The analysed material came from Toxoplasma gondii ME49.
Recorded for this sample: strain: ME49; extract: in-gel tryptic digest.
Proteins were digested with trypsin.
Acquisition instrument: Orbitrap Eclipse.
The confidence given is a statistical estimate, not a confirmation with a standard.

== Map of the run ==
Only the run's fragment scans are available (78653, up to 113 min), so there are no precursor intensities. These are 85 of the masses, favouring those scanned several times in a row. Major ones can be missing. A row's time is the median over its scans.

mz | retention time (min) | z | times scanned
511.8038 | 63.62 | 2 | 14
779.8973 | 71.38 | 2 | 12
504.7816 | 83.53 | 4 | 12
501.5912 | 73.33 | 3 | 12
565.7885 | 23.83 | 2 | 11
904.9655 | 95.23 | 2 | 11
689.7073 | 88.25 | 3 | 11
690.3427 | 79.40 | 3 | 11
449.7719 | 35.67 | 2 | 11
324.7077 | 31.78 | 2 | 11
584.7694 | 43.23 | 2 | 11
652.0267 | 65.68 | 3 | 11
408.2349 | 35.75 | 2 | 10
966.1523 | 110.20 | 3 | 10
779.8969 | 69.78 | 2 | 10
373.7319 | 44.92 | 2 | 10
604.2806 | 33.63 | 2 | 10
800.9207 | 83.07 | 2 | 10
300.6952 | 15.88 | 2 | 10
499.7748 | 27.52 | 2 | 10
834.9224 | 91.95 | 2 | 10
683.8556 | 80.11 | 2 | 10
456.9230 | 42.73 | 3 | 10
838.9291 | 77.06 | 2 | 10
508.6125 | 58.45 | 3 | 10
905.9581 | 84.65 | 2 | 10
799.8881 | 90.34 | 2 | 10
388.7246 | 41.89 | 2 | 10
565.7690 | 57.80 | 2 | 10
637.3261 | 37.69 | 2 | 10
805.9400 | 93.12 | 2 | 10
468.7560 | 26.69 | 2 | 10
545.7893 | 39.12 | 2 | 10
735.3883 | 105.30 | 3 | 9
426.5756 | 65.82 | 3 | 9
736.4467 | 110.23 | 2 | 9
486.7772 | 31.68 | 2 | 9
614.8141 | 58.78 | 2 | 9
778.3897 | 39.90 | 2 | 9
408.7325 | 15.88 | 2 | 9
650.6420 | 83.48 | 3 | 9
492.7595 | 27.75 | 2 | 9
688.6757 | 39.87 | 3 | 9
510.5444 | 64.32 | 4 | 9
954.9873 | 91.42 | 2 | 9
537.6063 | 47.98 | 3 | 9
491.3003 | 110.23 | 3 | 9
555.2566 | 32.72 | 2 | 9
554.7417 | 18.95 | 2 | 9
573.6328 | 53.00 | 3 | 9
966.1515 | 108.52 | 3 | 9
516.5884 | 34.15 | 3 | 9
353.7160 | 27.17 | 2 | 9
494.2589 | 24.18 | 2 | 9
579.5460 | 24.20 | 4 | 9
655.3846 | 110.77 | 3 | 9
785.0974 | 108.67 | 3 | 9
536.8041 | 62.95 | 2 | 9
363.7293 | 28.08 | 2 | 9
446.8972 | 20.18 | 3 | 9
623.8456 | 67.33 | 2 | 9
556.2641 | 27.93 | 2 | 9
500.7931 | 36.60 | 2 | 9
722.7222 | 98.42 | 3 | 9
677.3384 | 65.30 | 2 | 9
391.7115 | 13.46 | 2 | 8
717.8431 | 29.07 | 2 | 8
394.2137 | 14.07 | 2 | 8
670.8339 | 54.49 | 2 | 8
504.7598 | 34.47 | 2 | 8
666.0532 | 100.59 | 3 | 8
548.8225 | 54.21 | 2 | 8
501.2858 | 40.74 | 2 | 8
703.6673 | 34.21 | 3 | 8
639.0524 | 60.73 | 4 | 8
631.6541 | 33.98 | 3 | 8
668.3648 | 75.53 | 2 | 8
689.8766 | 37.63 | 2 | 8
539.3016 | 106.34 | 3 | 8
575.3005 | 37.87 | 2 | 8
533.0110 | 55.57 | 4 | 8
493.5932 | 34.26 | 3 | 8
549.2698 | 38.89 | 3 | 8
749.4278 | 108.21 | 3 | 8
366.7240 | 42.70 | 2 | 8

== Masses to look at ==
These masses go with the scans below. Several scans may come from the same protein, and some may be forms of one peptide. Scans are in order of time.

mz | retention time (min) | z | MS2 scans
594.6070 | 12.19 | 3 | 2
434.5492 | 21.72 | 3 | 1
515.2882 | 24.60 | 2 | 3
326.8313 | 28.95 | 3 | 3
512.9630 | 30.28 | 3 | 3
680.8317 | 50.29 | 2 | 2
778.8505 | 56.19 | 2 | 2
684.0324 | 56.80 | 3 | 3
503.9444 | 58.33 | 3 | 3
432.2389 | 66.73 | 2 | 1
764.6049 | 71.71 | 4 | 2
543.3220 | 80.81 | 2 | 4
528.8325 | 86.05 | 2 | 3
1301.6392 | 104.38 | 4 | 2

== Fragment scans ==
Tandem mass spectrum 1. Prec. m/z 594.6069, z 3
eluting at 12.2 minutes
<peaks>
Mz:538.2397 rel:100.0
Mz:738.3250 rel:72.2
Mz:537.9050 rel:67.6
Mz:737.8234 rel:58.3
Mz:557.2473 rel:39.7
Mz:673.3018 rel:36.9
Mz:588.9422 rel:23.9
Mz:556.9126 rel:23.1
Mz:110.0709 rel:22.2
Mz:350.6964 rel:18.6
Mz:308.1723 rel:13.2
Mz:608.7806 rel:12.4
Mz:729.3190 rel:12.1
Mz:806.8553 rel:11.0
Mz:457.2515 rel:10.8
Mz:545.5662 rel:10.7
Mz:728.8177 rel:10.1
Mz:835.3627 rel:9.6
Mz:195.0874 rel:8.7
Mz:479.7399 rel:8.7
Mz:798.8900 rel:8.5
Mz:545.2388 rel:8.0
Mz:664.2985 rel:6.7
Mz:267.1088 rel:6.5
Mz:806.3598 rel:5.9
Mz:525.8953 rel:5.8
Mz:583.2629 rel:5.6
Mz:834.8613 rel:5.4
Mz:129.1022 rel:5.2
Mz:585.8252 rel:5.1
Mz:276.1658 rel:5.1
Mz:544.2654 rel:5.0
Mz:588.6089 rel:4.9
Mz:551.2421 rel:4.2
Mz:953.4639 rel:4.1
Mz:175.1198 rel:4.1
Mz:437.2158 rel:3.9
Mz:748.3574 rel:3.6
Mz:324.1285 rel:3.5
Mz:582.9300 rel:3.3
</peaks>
Best candidate: LGHEEEEEESRPQGR
How sure: 0.99
From: Erythrocyte membrane pfemp3, related protein (TGME49_268580, S8G906)
Annotated peaks:
175.1198  y1
457.2515  y4
350.6964  y6++
479.7399  y8++
544.2654  y9++
608.7806  y10++
673.3018  y11++
737.8234  y12++
806.3598  y13++
537.9050  y13+++
834.8613  y14++
556.9126  y14+++
308.1723  b3
437.2158  b4
664.2985  y11-H2O++
728.8177  y12-H2O++
729.3190  y12-NH3++
588.6089  precursor-H2O+++
324.1285  int(GHE)
110.0709  immonium H
538.2397  y13+++ isotope
557.2473  y14+++ isotope
738.3250  y12++ isotope
806.8553  y13++ isotope
835.3627  y14++ isotope

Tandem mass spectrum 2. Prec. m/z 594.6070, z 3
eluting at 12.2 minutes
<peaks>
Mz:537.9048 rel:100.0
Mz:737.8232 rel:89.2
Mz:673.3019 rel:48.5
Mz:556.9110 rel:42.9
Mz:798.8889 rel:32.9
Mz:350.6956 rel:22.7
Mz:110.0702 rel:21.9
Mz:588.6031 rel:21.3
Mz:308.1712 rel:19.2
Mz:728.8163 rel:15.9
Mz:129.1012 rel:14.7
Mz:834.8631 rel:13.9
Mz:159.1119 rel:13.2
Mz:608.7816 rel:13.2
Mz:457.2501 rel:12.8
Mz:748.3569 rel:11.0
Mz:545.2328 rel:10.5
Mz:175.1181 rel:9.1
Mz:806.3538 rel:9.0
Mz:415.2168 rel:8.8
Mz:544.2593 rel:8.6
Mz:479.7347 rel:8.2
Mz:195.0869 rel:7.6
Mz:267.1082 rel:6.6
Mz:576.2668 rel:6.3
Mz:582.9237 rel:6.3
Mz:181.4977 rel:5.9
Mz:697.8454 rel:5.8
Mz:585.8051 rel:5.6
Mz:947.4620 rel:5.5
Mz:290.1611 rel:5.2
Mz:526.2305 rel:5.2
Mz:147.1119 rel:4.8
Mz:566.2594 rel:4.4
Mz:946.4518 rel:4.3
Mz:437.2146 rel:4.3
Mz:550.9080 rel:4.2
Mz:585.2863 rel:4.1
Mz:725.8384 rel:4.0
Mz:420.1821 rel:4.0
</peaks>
Same precursor as scan 1 and at about the same time. Recurring here: that scan's y9++, y10++, y11++, y12++, y13++, y13+++, y14++ and y14+++.
Best candidate: LGHEEEEEESRPQGR
How sure: 0.99
From: Erythrocyte membrane pfemp3, related protein (TGME49_268580, S8G906)
Annotated peaks:
175.1181  y1
457.2501  y4
350.6956  y6++
415.2168  y7++
479.7347  y8++
544.2593  y9++
608.7816  y10++
673.3019  y11++
737.8232  y12++
806.3538  y13++
537.9048  y13+++
834.8631  y14++
556.9110  y14+++
308.1712  b3
437.2146  b4
566.2594  b5
728.8163  y12-H2O++
290.1611  b3-H2O
588.6031  precursor-H2O+++
195.0869  int(GH)
267.1082  int(HE)
110.0702  immonium H

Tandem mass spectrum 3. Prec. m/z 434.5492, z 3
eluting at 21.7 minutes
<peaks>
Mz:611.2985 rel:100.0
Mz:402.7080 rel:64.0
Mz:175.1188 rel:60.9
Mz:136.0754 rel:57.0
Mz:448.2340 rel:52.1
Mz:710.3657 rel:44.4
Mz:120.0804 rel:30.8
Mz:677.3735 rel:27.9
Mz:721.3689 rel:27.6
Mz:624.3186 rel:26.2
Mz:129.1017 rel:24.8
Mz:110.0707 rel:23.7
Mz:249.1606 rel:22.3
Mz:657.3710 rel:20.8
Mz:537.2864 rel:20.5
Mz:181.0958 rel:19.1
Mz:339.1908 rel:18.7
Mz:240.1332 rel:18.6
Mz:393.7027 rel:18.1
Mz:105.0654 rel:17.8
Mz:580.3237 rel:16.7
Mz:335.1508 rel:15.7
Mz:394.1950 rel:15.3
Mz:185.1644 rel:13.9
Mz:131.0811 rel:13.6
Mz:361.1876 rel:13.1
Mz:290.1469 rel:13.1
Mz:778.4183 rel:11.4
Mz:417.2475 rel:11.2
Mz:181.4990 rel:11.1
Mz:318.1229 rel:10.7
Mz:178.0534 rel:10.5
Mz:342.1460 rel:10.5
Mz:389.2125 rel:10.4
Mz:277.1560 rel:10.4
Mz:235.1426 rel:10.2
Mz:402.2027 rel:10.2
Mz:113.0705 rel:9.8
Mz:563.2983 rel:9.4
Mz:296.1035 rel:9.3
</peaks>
Best candidate: SC[Carbamidomethyl]YLTPYNKR
How sure: 0.90
From: Erythrocyte membrane pfemp3, related protein (TGME49_268580, S8G906)
Annotated peaks:
175.1188  y1
580.3237  y4
677.3735  y5
339.1908  y5++
778.4183  y6
563.2983  y4-NH3
136.0754  immonium Y

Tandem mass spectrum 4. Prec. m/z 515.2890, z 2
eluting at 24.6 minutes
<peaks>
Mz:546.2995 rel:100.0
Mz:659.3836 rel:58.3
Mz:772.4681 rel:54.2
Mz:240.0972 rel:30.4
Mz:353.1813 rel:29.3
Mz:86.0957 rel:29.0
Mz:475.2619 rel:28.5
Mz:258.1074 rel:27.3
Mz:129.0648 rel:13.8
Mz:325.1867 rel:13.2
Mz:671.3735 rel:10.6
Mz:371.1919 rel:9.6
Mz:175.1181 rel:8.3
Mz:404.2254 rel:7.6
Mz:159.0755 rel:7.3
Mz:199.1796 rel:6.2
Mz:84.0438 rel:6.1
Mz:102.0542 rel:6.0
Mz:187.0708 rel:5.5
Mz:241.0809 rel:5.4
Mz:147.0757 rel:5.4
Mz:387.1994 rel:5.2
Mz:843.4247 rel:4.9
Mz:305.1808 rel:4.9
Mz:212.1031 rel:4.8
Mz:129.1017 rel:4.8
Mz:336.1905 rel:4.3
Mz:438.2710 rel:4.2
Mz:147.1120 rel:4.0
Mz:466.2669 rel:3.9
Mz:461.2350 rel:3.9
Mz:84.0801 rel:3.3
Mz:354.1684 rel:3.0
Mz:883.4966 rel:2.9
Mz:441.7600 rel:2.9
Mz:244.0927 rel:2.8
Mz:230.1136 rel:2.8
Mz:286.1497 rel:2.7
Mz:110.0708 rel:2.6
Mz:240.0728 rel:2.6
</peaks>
Best candidate: EQLIAATQR
How sure: 0.99
From: Erythrocyte membrane pfemp3, related protein (TGME49_268580, S8G906)
Annotated peaks:
175.1181  y1
404.2254  y3
475.2619  y4
546.2995  y5
659.3836  y6
772.4681  y7
258.1074  b2
371.1919  b3
286.1497  y2-NH3
387.1994  y3-NH3
883.4966  y8-NH3
441.7600  y8-H2O++
240.0972  b2-H2O
241.0809  b2-NH3
353.1813  b3-H2O
354.1684  b3-NH3
466.2669  b4-H2O
102.0542  a1
230.1136  a2
84.0438  immonium E-H2O
86.0957  immonium L/I

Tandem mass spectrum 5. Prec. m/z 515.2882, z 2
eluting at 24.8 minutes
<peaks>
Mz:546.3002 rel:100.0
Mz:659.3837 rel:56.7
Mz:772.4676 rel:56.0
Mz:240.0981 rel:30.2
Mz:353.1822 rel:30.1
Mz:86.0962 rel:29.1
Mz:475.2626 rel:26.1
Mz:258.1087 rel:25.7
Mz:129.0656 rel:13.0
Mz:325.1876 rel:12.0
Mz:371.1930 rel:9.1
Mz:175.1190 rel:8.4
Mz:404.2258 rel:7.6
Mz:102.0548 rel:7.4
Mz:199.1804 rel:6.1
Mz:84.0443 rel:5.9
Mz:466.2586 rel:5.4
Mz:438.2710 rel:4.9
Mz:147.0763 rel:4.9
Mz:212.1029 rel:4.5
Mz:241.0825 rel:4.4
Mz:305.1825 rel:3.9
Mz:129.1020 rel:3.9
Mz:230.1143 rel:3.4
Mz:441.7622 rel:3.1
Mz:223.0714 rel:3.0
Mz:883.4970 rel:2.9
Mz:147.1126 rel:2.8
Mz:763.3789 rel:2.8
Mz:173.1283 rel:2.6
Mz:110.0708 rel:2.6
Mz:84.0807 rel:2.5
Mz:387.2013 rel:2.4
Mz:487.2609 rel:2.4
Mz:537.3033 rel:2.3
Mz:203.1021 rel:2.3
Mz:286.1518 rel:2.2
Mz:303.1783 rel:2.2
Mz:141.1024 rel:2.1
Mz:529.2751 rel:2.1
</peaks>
The same precursor as scan 4 and at about the same time. Shared peaks include that scan's b2, b3, y1, y3, y4, y5, y6 and y7.
Best candidate: EQLIAATQR
How sure: 0.99
From: Erythrocyte membrane pfemp3, related protein (TGME49_268580, S8G906)
Annotated peaks:
175.1190  y1
303.1783  y2
404.2258  y3
475.2626  y4
546.3002  y5
659.3837  y6
772.4676  y7
258.1087  b2
371.1930  b3
286.1518  y2-NH3
387.2013  y3-NH3
529.2751  y5-NH3
883.4970  y8-NH3
441.7622  y8-H2O++
240.0981  b2-H2O
241.0825  b2-NH3
353.1822  b3-H2O
537.3033  b5-H2O
102.0548  a1
230.1143  a2
84.0443  immonium E-H2O
86.0962  immonium L/I

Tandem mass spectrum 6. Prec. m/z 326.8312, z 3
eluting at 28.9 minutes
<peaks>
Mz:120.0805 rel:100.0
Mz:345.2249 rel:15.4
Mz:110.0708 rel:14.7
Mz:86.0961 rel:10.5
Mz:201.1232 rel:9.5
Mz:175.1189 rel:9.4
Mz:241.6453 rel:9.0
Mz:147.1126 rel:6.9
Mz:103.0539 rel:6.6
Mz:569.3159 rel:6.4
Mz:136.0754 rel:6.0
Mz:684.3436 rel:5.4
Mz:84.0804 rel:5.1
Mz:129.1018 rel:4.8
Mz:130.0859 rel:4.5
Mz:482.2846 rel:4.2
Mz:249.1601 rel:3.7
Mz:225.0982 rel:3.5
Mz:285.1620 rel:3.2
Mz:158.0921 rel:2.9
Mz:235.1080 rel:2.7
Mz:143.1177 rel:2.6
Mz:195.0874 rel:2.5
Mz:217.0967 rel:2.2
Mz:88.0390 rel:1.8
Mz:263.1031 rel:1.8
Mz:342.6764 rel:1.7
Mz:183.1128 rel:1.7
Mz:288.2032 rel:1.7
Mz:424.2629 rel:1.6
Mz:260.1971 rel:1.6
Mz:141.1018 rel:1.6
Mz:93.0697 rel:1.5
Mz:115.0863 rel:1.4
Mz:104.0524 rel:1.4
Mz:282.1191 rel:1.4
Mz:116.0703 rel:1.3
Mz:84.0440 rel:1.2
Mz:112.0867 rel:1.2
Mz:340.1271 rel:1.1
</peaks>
Best candidate: FFDSHGIR
How sure: 0.99
From: Erythrocyte membrane pfemp3, related protein (TGME49_268580, S8G906)
Annotated peaks:
175.1189  y1
288.2032  y2
345.2249  y3
482.2846  y4
241.6453  y4++
569.3159  y5
285.1620  y5++
684.3436  y6
342.6764  y6++
158.0921  y1-NH3
195.0874  int(HG)
225.0982  int(SH)
235.1080  int(FD-CO)
263.1031  int(FD)
282.1191  int(SHG)
340.1271  int(DSH)
86.0961  immonium L/I
88.0390  immonium D
110.0708  immonium H
112.0867  immonium R-NH3
120.0805  immonium F

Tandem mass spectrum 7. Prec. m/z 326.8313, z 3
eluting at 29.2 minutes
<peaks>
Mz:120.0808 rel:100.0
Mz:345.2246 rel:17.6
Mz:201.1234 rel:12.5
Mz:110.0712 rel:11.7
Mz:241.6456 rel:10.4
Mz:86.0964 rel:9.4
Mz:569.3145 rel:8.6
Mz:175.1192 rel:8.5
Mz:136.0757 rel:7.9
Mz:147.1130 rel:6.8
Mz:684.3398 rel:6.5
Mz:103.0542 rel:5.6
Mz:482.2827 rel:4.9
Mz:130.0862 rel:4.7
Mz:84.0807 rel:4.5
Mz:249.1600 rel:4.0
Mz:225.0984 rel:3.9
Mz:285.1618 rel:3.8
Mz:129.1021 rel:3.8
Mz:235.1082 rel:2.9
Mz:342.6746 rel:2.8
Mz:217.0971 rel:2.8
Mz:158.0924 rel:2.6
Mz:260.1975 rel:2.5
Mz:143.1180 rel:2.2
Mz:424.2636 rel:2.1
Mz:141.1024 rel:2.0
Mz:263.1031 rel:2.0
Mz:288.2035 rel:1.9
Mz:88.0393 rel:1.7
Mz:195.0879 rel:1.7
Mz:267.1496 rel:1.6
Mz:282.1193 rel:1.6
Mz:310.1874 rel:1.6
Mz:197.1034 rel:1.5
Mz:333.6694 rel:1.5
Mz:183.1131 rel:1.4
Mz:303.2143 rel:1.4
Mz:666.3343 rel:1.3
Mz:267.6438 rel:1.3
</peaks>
Same precursor as scan 6 and at about the same time. The peaks in common include that scan's y2, y3, y4, y4++, y5, y5++, y6 and y6++.
Best candidate: FFDSHGIR
How sure: 0.99
From: Erythrocyte membrane pfemp3, related protein (TGME49_268580, S8G906)
Annotated peaks:
175.1192  y1
288.2035  y2
345.2246  y3
482.2827  y4
241.6456  y4++
569.3145  y5
285.1618  y5++
684.3398  y6
342.6746  y6++
158.0924  y1-NH3
666.3343  y6-H2O
333.6694  y6-H2O++
267.1496  a2
195.0879  int(HG)
197.1034  int(SH-CO)
225.0984  int(SH)
235.1082  int(FD-CO)
263.1031  int(FD)
282.1193  int(SHG)
86.0964  immonium L/I
88.0393  immonium D
110.0712  immonium H
120.0808  immonium F

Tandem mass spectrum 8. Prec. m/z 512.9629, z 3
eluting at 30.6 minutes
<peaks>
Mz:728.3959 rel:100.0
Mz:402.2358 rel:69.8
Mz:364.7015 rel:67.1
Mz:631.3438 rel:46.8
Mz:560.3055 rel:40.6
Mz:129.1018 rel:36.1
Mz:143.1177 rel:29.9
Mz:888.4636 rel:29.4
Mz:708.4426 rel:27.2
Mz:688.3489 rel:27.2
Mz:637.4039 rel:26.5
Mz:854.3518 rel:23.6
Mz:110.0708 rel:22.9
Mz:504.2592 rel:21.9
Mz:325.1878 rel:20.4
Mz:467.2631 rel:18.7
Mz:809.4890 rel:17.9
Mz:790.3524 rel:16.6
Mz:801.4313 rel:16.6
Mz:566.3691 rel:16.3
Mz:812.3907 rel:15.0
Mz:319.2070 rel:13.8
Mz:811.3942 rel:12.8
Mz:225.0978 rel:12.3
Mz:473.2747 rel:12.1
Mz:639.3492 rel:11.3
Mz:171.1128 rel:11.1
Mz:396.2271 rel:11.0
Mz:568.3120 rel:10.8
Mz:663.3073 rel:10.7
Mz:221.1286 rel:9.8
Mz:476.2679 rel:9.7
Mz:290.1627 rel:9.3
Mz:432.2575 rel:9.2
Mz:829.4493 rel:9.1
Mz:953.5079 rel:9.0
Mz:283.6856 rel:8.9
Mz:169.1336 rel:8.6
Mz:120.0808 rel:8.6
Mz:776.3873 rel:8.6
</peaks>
Best candidate: KLPVQAATPASAPGTK
How sure: 0.99
From: Erythrocyte membrane pfemp3, related protein (TGME49_268580, S8G906)
Annotated peaks:
402.2358  y4
473.2747  y5
560.3055  y6
631.3438  y7
728.3959  y8
364.7015  y8++
829.4493  y9
566.3691  b5
283.6856  b5++
637.4039  b6
319.2070  b6++
708.4426  b7
809.4890  b8
129.1018  y1-H2O
953.5079  y11-H2O
639.3492  y14-H2O++
325.1878  int(PVQ)
396.2271  int(PVQA)
467.2631  int(PVQAA)
568.3120  int(PVQAAT)
Probable second peptide in the scan: HSLPDGIMR/2 at m/z 513.26, with b2 225.0978, y4 476.2679, y6 688.3489, y7 801.4313, y8 888.4636

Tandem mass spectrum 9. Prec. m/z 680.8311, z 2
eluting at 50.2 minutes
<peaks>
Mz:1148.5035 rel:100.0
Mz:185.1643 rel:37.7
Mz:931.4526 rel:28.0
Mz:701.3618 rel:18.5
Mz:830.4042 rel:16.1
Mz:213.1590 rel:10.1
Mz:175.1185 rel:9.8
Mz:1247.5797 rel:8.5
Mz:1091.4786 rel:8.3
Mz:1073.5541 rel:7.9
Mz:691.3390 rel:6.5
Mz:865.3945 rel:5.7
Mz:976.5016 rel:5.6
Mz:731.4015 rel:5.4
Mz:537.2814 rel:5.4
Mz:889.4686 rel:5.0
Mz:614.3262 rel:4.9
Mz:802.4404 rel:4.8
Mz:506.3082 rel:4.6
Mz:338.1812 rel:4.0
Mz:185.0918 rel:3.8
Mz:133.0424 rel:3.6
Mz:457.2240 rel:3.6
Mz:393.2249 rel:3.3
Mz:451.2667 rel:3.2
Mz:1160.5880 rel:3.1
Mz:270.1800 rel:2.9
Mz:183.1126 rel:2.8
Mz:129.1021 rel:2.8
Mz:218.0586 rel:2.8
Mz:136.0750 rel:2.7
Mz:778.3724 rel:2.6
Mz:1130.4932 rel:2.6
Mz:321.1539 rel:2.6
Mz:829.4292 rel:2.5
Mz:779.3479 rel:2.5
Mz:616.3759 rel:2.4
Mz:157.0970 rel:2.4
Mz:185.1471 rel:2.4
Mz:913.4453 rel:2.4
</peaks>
Best candidate: LVGC[Carbamidomethyl]TESYIYR
How sure: 0.99
From: Erythrocyte membrane pfemp3, related protein (TGME49_268580, S8G906)
Annotated peaks:
175.1185  y1
338.1812  y2
451.2667  y3
614.3262  y4
701.3618  y5
830.4042  y6
931.4526  y7
1091.4786  y8
1148.5035  y9
1247.5797  y10
213.1590  b2
270.1800  b3
321.1539  y2-NH3
913.4453  y7-H2O
457.2240  y7-H2O++
1130.4932  y9-H2O
185.1643  a2
129.1021  int(VG-CO)
157.0970  int(VG)
218.0586  int(GC[Carbamidomethyl])
133.0424  immonium C(cam)
136.0750  immonium Y

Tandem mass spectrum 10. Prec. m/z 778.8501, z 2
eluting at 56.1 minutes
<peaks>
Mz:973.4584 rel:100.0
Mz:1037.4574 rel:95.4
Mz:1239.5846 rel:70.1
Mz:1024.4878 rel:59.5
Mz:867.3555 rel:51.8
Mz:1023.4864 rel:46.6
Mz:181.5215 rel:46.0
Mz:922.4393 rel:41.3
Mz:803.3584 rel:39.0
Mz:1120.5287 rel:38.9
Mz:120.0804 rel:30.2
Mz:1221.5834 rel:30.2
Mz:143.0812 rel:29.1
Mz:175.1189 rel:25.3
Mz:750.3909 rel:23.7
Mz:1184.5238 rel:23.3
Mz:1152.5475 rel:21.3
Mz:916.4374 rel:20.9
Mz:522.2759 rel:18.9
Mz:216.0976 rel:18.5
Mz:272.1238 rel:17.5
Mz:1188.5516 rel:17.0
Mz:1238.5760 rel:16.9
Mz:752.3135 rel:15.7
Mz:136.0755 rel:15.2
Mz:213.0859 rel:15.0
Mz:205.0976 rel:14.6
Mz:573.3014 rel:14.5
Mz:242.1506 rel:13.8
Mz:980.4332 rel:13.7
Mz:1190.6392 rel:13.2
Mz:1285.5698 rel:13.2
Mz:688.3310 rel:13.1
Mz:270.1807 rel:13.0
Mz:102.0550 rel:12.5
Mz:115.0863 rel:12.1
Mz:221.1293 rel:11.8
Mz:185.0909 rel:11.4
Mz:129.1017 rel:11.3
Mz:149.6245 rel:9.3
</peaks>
Best candidate: AAETFGLDDDTVM[Oxidation]R
How sure: 0.99
From: Erythrocyte membrane pfemp3, related protein (TGME49_268580, S8G906)
Annotated peaks:
175.1189  y1
867.3555  y7
980.4332  y8
1037.4574  y9
1184.5238  y10
1285.5698  y11
143.0812  b2
272.1238  b3
573.3014  y5-CH4SO
916.4374  y8-CH4SO
973.4584  y9-CH4SO
1120.5287  y10-CH4SO
115.0863  a2
102.0550  immonium E
120.0804  immonium F

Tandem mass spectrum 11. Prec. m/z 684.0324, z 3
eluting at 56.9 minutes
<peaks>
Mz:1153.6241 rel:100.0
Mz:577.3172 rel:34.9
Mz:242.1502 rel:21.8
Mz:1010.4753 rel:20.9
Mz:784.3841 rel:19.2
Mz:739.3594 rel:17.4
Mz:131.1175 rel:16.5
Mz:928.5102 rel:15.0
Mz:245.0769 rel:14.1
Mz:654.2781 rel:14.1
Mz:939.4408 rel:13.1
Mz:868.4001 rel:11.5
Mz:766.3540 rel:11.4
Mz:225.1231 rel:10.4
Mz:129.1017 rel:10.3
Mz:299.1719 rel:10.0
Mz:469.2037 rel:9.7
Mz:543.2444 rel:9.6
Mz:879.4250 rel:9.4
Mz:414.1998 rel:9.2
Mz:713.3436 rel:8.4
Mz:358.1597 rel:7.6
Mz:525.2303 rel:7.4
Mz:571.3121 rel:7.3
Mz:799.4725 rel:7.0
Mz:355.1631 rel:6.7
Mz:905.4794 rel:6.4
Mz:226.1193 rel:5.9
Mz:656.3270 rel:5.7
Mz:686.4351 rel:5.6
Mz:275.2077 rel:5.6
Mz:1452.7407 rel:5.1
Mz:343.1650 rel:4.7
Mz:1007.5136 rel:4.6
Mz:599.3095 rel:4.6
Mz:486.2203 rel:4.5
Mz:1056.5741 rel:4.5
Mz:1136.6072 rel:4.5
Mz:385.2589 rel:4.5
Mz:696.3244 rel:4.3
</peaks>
Best candidate: LQEDINALPQENPEALKK
How sure: 0.99
From: Erythrocyte membrane pfemp3, related protein (TGME49_268580, S8G906)
Annotated peaks:
275.2077  y2
799.4725  y7
928.5102  y8
1056.5741  y9
1153.6241  y10
577.3172  y10++
242.1502  b2
486.2203  b4
599.3095  b5
713.3436  b6
784.3841  b7
129.1017  y1-H2O
1136.6072  y10-NH3
225.1231  b2-NH3
696.3244  b6-NH3
571.3121  a5
226.1193  int(PQ)
245.0769  int(ED)
299.1719  int(INA)
355.1631  int(PQE)
358.1597  int(EDI)
414.1998  int(DINA)
469.2037  int(PQEN)

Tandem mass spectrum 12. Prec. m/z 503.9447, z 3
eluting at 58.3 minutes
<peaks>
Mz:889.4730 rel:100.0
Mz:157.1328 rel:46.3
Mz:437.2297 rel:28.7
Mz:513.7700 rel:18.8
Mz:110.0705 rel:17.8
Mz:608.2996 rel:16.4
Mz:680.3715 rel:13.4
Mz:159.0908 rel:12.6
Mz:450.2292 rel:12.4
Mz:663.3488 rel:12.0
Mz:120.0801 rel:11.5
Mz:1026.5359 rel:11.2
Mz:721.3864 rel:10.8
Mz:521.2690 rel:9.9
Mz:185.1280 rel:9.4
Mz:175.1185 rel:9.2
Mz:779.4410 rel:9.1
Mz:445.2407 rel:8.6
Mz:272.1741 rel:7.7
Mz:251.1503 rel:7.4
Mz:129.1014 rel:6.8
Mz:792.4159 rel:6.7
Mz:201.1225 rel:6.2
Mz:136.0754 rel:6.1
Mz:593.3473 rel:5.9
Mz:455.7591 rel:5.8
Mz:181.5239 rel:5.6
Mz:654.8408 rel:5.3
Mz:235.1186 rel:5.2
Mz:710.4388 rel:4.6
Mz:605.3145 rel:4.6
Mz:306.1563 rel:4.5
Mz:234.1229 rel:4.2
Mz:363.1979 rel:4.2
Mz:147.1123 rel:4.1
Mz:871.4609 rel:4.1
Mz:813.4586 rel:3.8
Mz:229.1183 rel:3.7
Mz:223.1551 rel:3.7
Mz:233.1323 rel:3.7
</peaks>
Best candidate: ALWIHPALSASSTR
How sure: 0.99
From: Erythrocyte membrane pfemp3, related protein (TGME49_268580, S8G906)
Annotated peaks:
175.1185  y1
363.1979  y3
450.2292  y4
521.2690  y5
608.2996  y6
721.3864  y7
792.4159  y8
889.4730  y9
445.2407  y9++
1026.5359  y10
513.7700  y10++
663.3488  y12++
185.1280  b2
871.4609  y9-H2O
654.8408  y12-NH3++
157.1328  a2
201.1225  int(LS)
223.1551  int(IH-CO)
235.1186  int(HP)
251.1503  int(IH)
306.1563  int(HPA)
437.2297  int(WIH)
110.0705  immonium H
159.0908  immonium W

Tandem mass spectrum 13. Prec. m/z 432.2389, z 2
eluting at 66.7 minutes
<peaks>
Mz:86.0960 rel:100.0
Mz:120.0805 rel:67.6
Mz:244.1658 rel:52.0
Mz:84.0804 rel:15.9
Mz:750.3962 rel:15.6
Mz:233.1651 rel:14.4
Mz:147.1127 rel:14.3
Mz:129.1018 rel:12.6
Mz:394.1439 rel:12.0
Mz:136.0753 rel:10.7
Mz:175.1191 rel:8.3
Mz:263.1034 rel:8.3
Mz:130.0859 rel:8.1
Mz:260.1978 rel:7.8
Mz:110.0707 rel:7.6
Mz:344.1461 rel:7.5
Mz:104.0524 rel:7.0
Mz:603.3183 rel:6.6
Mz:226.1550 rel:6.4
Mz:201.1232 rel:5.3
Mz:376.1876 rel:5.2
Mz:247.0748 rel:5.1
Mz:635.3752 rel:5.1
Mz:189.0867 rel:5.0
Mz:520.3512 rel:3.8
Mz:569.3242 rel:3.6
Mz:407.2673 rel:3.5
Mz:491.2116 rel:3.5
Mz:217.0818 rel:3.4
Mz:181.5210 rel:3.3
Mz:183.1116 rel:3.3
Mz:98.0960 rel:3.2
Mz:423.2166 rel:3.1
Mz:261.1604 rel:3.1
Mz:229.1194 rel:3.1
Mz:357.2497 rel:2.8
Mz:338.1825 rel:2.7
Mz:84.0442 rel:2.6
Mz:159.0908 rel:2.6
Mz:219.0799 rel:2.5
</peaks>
Best candidate: IFDMIPK
How sure: 0.99
From: Erythrocyte membrane pfemp3, related protein (TGME49_268580, S8G906)
Annotated peaks:
147.1127  y1
244.1658  y2
357.2497  y3
603.3183  y5
261.1604  b2
376.1876  b3
129.1018  y1-H2O
130.0859  y1-NH3
226.1550  y2-H2O
233.1651  a2
219.0799  int(DM-CO)
247.0748  int(DM)
263.1034  int(FD)
394.1439  int(FDM)
84.0804  immonium K-NH3
86.0960  immonium L/I
104.0524  immonium M
120.0805  immonium F

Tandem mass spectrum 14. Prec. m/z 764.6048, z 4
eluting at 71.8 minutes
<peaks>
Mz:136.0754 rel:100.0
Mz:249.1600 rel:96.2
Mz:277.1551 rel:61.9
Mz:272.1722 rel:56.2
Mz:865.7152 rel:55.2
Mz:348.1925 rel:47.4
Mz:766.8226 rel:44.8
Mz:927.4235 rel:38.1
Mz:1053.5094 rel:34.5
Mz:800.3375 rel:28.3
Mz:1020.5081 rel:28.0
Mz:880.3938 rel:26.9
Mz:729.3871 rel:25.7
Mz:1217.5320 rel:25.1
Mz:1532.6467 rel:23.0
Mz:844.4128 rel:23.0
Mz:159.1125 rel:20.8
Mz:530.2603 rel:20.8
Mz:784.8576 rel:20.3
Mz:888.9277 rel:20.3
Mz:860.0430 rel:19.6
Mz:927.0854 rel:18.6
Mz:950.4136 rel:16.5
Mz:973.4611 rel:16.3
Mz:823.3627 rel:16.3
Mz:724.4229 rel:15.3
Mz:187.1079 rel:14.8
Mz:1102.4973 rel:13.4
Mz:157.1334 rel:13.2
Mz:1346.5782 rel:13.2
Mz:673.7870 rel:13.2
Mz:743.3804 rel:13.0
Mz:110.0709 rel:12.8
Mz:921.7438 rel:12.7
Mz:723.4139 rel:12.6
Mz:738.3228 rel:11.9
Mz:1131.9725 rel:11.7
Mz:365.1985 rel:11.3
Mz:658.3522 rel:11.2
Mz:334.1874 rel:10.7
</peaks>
Best candidate: YLALPVHC[Carbamidomethyl]DNLNLGEEDEEDAKEEPR
How sure: 0.99
From: Erythrocyte membrane pfemp3, related protein (TGME49_268580, S8G906)
Annotated peaks:
272.1722  y2
530.2603  y4
658.3522  y5
729.3871  y6
365.1985  y6++
844.4128  y7
973.4611  y8
1102.4973  y9
1217.5320  y10
1346.5782  y11
673.7870  y11++
738.3228  y12++
1532.6467  y13
766.8226  y13++
823.3627  y14++
880.3938  y15++
800.3375  y20+++
865.7152  y22+++
927.0854  y24+++
277.1551  b2
348.1925  b3
249.1600  a2
334.1874  int(PVH)
110.0709  immonium H
136.0754  immonium Y
927.4235  y24+++ isotope

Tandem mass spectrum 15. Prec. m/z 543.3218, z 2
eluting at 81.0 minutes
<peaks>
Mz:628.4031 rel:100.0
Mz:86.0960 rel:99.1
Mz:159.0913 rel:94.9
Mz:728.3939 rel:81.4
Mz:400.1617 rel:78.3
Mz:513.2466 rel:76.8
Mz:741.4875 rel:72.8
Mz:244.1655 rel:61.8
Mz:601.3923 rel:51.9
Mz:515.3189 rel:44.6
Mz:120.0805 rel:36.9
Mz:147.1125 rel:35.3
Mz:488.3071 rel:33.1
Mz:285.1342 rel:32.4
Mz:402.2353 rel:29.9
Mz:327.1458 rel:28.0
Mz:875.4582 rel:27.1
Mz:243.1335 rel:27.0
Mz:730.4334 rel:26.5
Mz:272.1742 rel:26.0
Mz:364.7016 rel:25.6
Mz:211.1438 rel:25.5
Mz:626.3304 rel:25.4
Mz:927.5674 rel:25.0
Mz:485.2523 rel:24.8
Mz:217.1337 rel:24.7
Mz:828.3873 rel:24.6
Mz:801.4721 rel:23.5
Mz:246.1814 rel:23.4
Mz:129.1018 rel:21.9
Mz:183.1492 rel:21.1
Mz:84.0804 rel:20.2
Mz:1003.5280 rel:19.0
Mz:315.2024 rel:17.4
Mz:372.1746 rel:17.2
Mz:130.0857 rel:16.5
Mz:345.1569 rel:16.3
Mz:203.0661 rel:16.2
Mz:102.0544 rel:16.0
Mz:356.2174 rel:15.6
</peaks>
Best candidate: GTWLLLSAPK
How sure: 0.99
From: Erythrocyte membrane pfemp3, related protein (TGME49_268580, S8G906)
Annotated peaks:
147.1125  y1
244.1655  y2
315.2024  y3
402.2353  y4
515.3189  y5
628.4031  y6
741.4875  y7
927.5674  y8
345.1569  b3
129.1018  y1-H2O
130.0857  y1-NH3
327.1458  b3-H2O
84.0804  immonium K-NH3
86.0960  immonium L/I
159.0913  immonium W

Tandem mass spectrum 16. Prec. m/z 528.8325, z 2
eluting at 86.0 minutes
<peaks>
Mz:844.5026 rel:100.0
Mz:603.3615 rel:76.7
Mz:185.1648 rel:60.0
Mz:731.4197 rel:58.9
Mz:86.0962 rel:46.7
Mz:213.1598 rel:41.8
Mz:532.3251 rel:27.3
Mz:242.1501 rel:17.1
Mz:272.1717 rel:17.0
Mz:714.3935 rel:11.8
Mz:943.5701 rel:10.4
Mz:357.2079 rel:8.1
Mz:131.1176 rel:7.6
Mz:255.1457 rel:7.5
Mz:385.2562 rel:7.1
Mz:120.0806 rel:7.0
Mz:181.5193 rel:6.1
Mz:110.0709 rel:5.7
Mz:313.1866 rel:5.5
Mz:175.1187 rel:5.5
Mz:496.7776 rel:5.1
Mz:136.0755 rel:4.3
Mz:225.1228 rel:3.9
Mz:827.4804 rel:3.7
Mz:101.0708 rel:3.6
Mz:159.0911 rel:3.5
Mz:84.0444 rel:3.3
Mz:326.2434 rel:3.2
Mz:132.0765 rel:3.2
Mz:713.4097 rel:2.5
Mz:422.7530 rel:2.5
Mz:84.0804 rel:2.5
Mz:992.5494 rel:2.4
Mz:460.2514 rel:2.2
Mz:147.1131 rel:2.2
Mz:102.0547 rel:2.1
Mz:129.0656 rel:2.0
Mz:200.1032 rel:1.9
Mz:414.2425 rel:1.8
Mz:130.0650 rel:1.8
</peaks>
Best candidate: LVLQAFLPR
How sure: 0.99
From: Erythrocyte membrane pfemp3, related protein (TGME49_268580, S8G906)
Annotated peaks:
175.1187  y1
272.1717  y2
385.2562  y3
532.3251  y4
603.3615  y5
731.4197  y6
844.5026  y7
422.7530  y7++
943.5701  y8
213.1598  b2
326.2434  b3
255.1457  y2-NH3
714.3935  y6-NH3
827.4804  y7-NH3
414.2425  y7-NH3++
185.1648  a2
200.1032  int(QA)
242.1501  int(LQ)
313.1866  int(LQA)
84.0444  immonium Q-NH3
86.0962  immonium L/I
101.0708  immonium Q
120.0806  immonium F

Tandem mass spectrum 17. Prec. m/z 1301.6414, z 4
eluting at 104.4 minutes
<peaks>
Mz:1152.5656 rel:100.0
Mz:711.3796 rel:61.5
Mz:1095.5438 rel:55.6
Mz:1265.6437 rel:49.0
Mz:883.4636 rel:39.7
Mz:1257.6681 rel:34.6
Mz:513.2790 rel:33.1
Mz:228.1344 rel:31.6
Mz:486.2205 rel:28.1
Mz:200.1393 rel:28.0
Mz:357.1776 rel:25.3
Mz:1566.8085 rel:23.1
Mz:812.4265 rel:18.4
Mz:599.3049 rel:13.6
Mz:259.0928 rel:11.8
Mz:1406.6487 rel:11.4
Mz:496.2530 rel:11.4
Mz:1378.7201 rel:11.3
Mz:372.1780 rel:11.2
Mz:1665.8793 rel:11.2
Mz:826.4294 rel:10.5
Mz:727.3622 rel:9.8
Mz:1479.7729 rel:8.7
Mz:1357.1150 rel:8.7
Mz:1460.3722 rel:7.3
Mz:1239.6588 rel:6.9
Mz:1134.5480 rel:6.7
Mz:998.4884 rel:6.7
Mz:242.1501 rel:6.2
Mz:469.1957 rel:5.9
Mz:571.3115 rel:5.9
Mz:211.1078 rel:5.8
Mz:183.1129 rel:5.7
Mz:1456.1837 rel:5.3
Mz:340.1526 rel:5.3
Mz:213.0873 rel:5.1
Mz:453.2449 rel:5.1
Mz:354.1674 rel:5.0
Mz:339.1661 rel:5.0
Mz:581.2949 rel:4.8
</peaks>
Best candidate: unassigned

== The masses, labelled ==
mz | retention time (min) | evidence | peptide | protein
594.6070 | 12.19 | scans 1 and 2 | LGHEEEEEESRPQGR | Erythrocyte membrane pfemp3, related protein (S8G906)
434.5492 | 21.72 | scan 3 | SC[Carbamidomethyl]YLTPYNKR | Erythrocyte membrane pfemp3, related protein (S8G906)
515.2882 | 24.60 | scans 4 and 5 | EQLIAATQR | Erythrocyte membrane pfemp3, related protein (S8G906)
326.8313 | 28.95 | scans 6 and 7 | FFDSHGIR | Erythrocyte membrane pfemp3, related protein (S8G906)
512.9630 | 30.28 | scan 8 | KLPVQAATPASAPGTK | Erythrocyte membrane pfemp3, related protein (S8G906)
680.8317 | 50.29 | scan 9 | LVGC[Carbamidomethyl]TESYIYR | Erythrocyte membrane pfemp3, related protein (S8G906)
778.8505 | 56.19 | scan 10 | AAETFGLDDDTVM[Oxidation]R | Erythrocyte membrane pfemp3, related protein (S8G906)
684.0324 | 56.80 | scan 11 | LQEDINALPQENPEALKK | Erythrocyte membrane pfemp3, related protein (S8G906)
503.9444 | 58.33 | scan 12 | ALWIHPALSASSTR | Erythrocyte membrane pfemp3, related protein (S8G906)
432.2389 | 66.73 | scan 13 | IFDMIPK | Erythrocyte membrane pfemp3, related protein (S8G906)
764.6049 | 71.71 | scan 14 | YLALPVHC[Carbamidomethyl]DNLNLGEEDEEDAKEEPR | Erythrocyte membrane pfemp3, related protein (S8G906)
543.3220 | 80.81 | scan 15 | GTWLLLSAPK | Erythrocyte membrane pfemp3, related protein (S8G906)
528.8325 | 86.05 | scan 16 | LVLQAFLPR | Erythrocyte membrane pfemp3, related protein (S8G906)
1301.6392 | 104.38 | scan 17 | unassigned | -

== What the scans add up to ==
- Scans 1, 2, 3, 4, 5, 6, 7, 8, 9, 10, 11, 12, 13, 14, 15 and 16: 13 peptides of Erythrocyte membrane pfemp3, related protein (TGME49_268580, S8G906). These scans cover residues 19-35, 40-55, 110-119, 198-220, 255-290, 354-364, 369-375, 381-398, 409-422 and 439-453 of its 476 residues.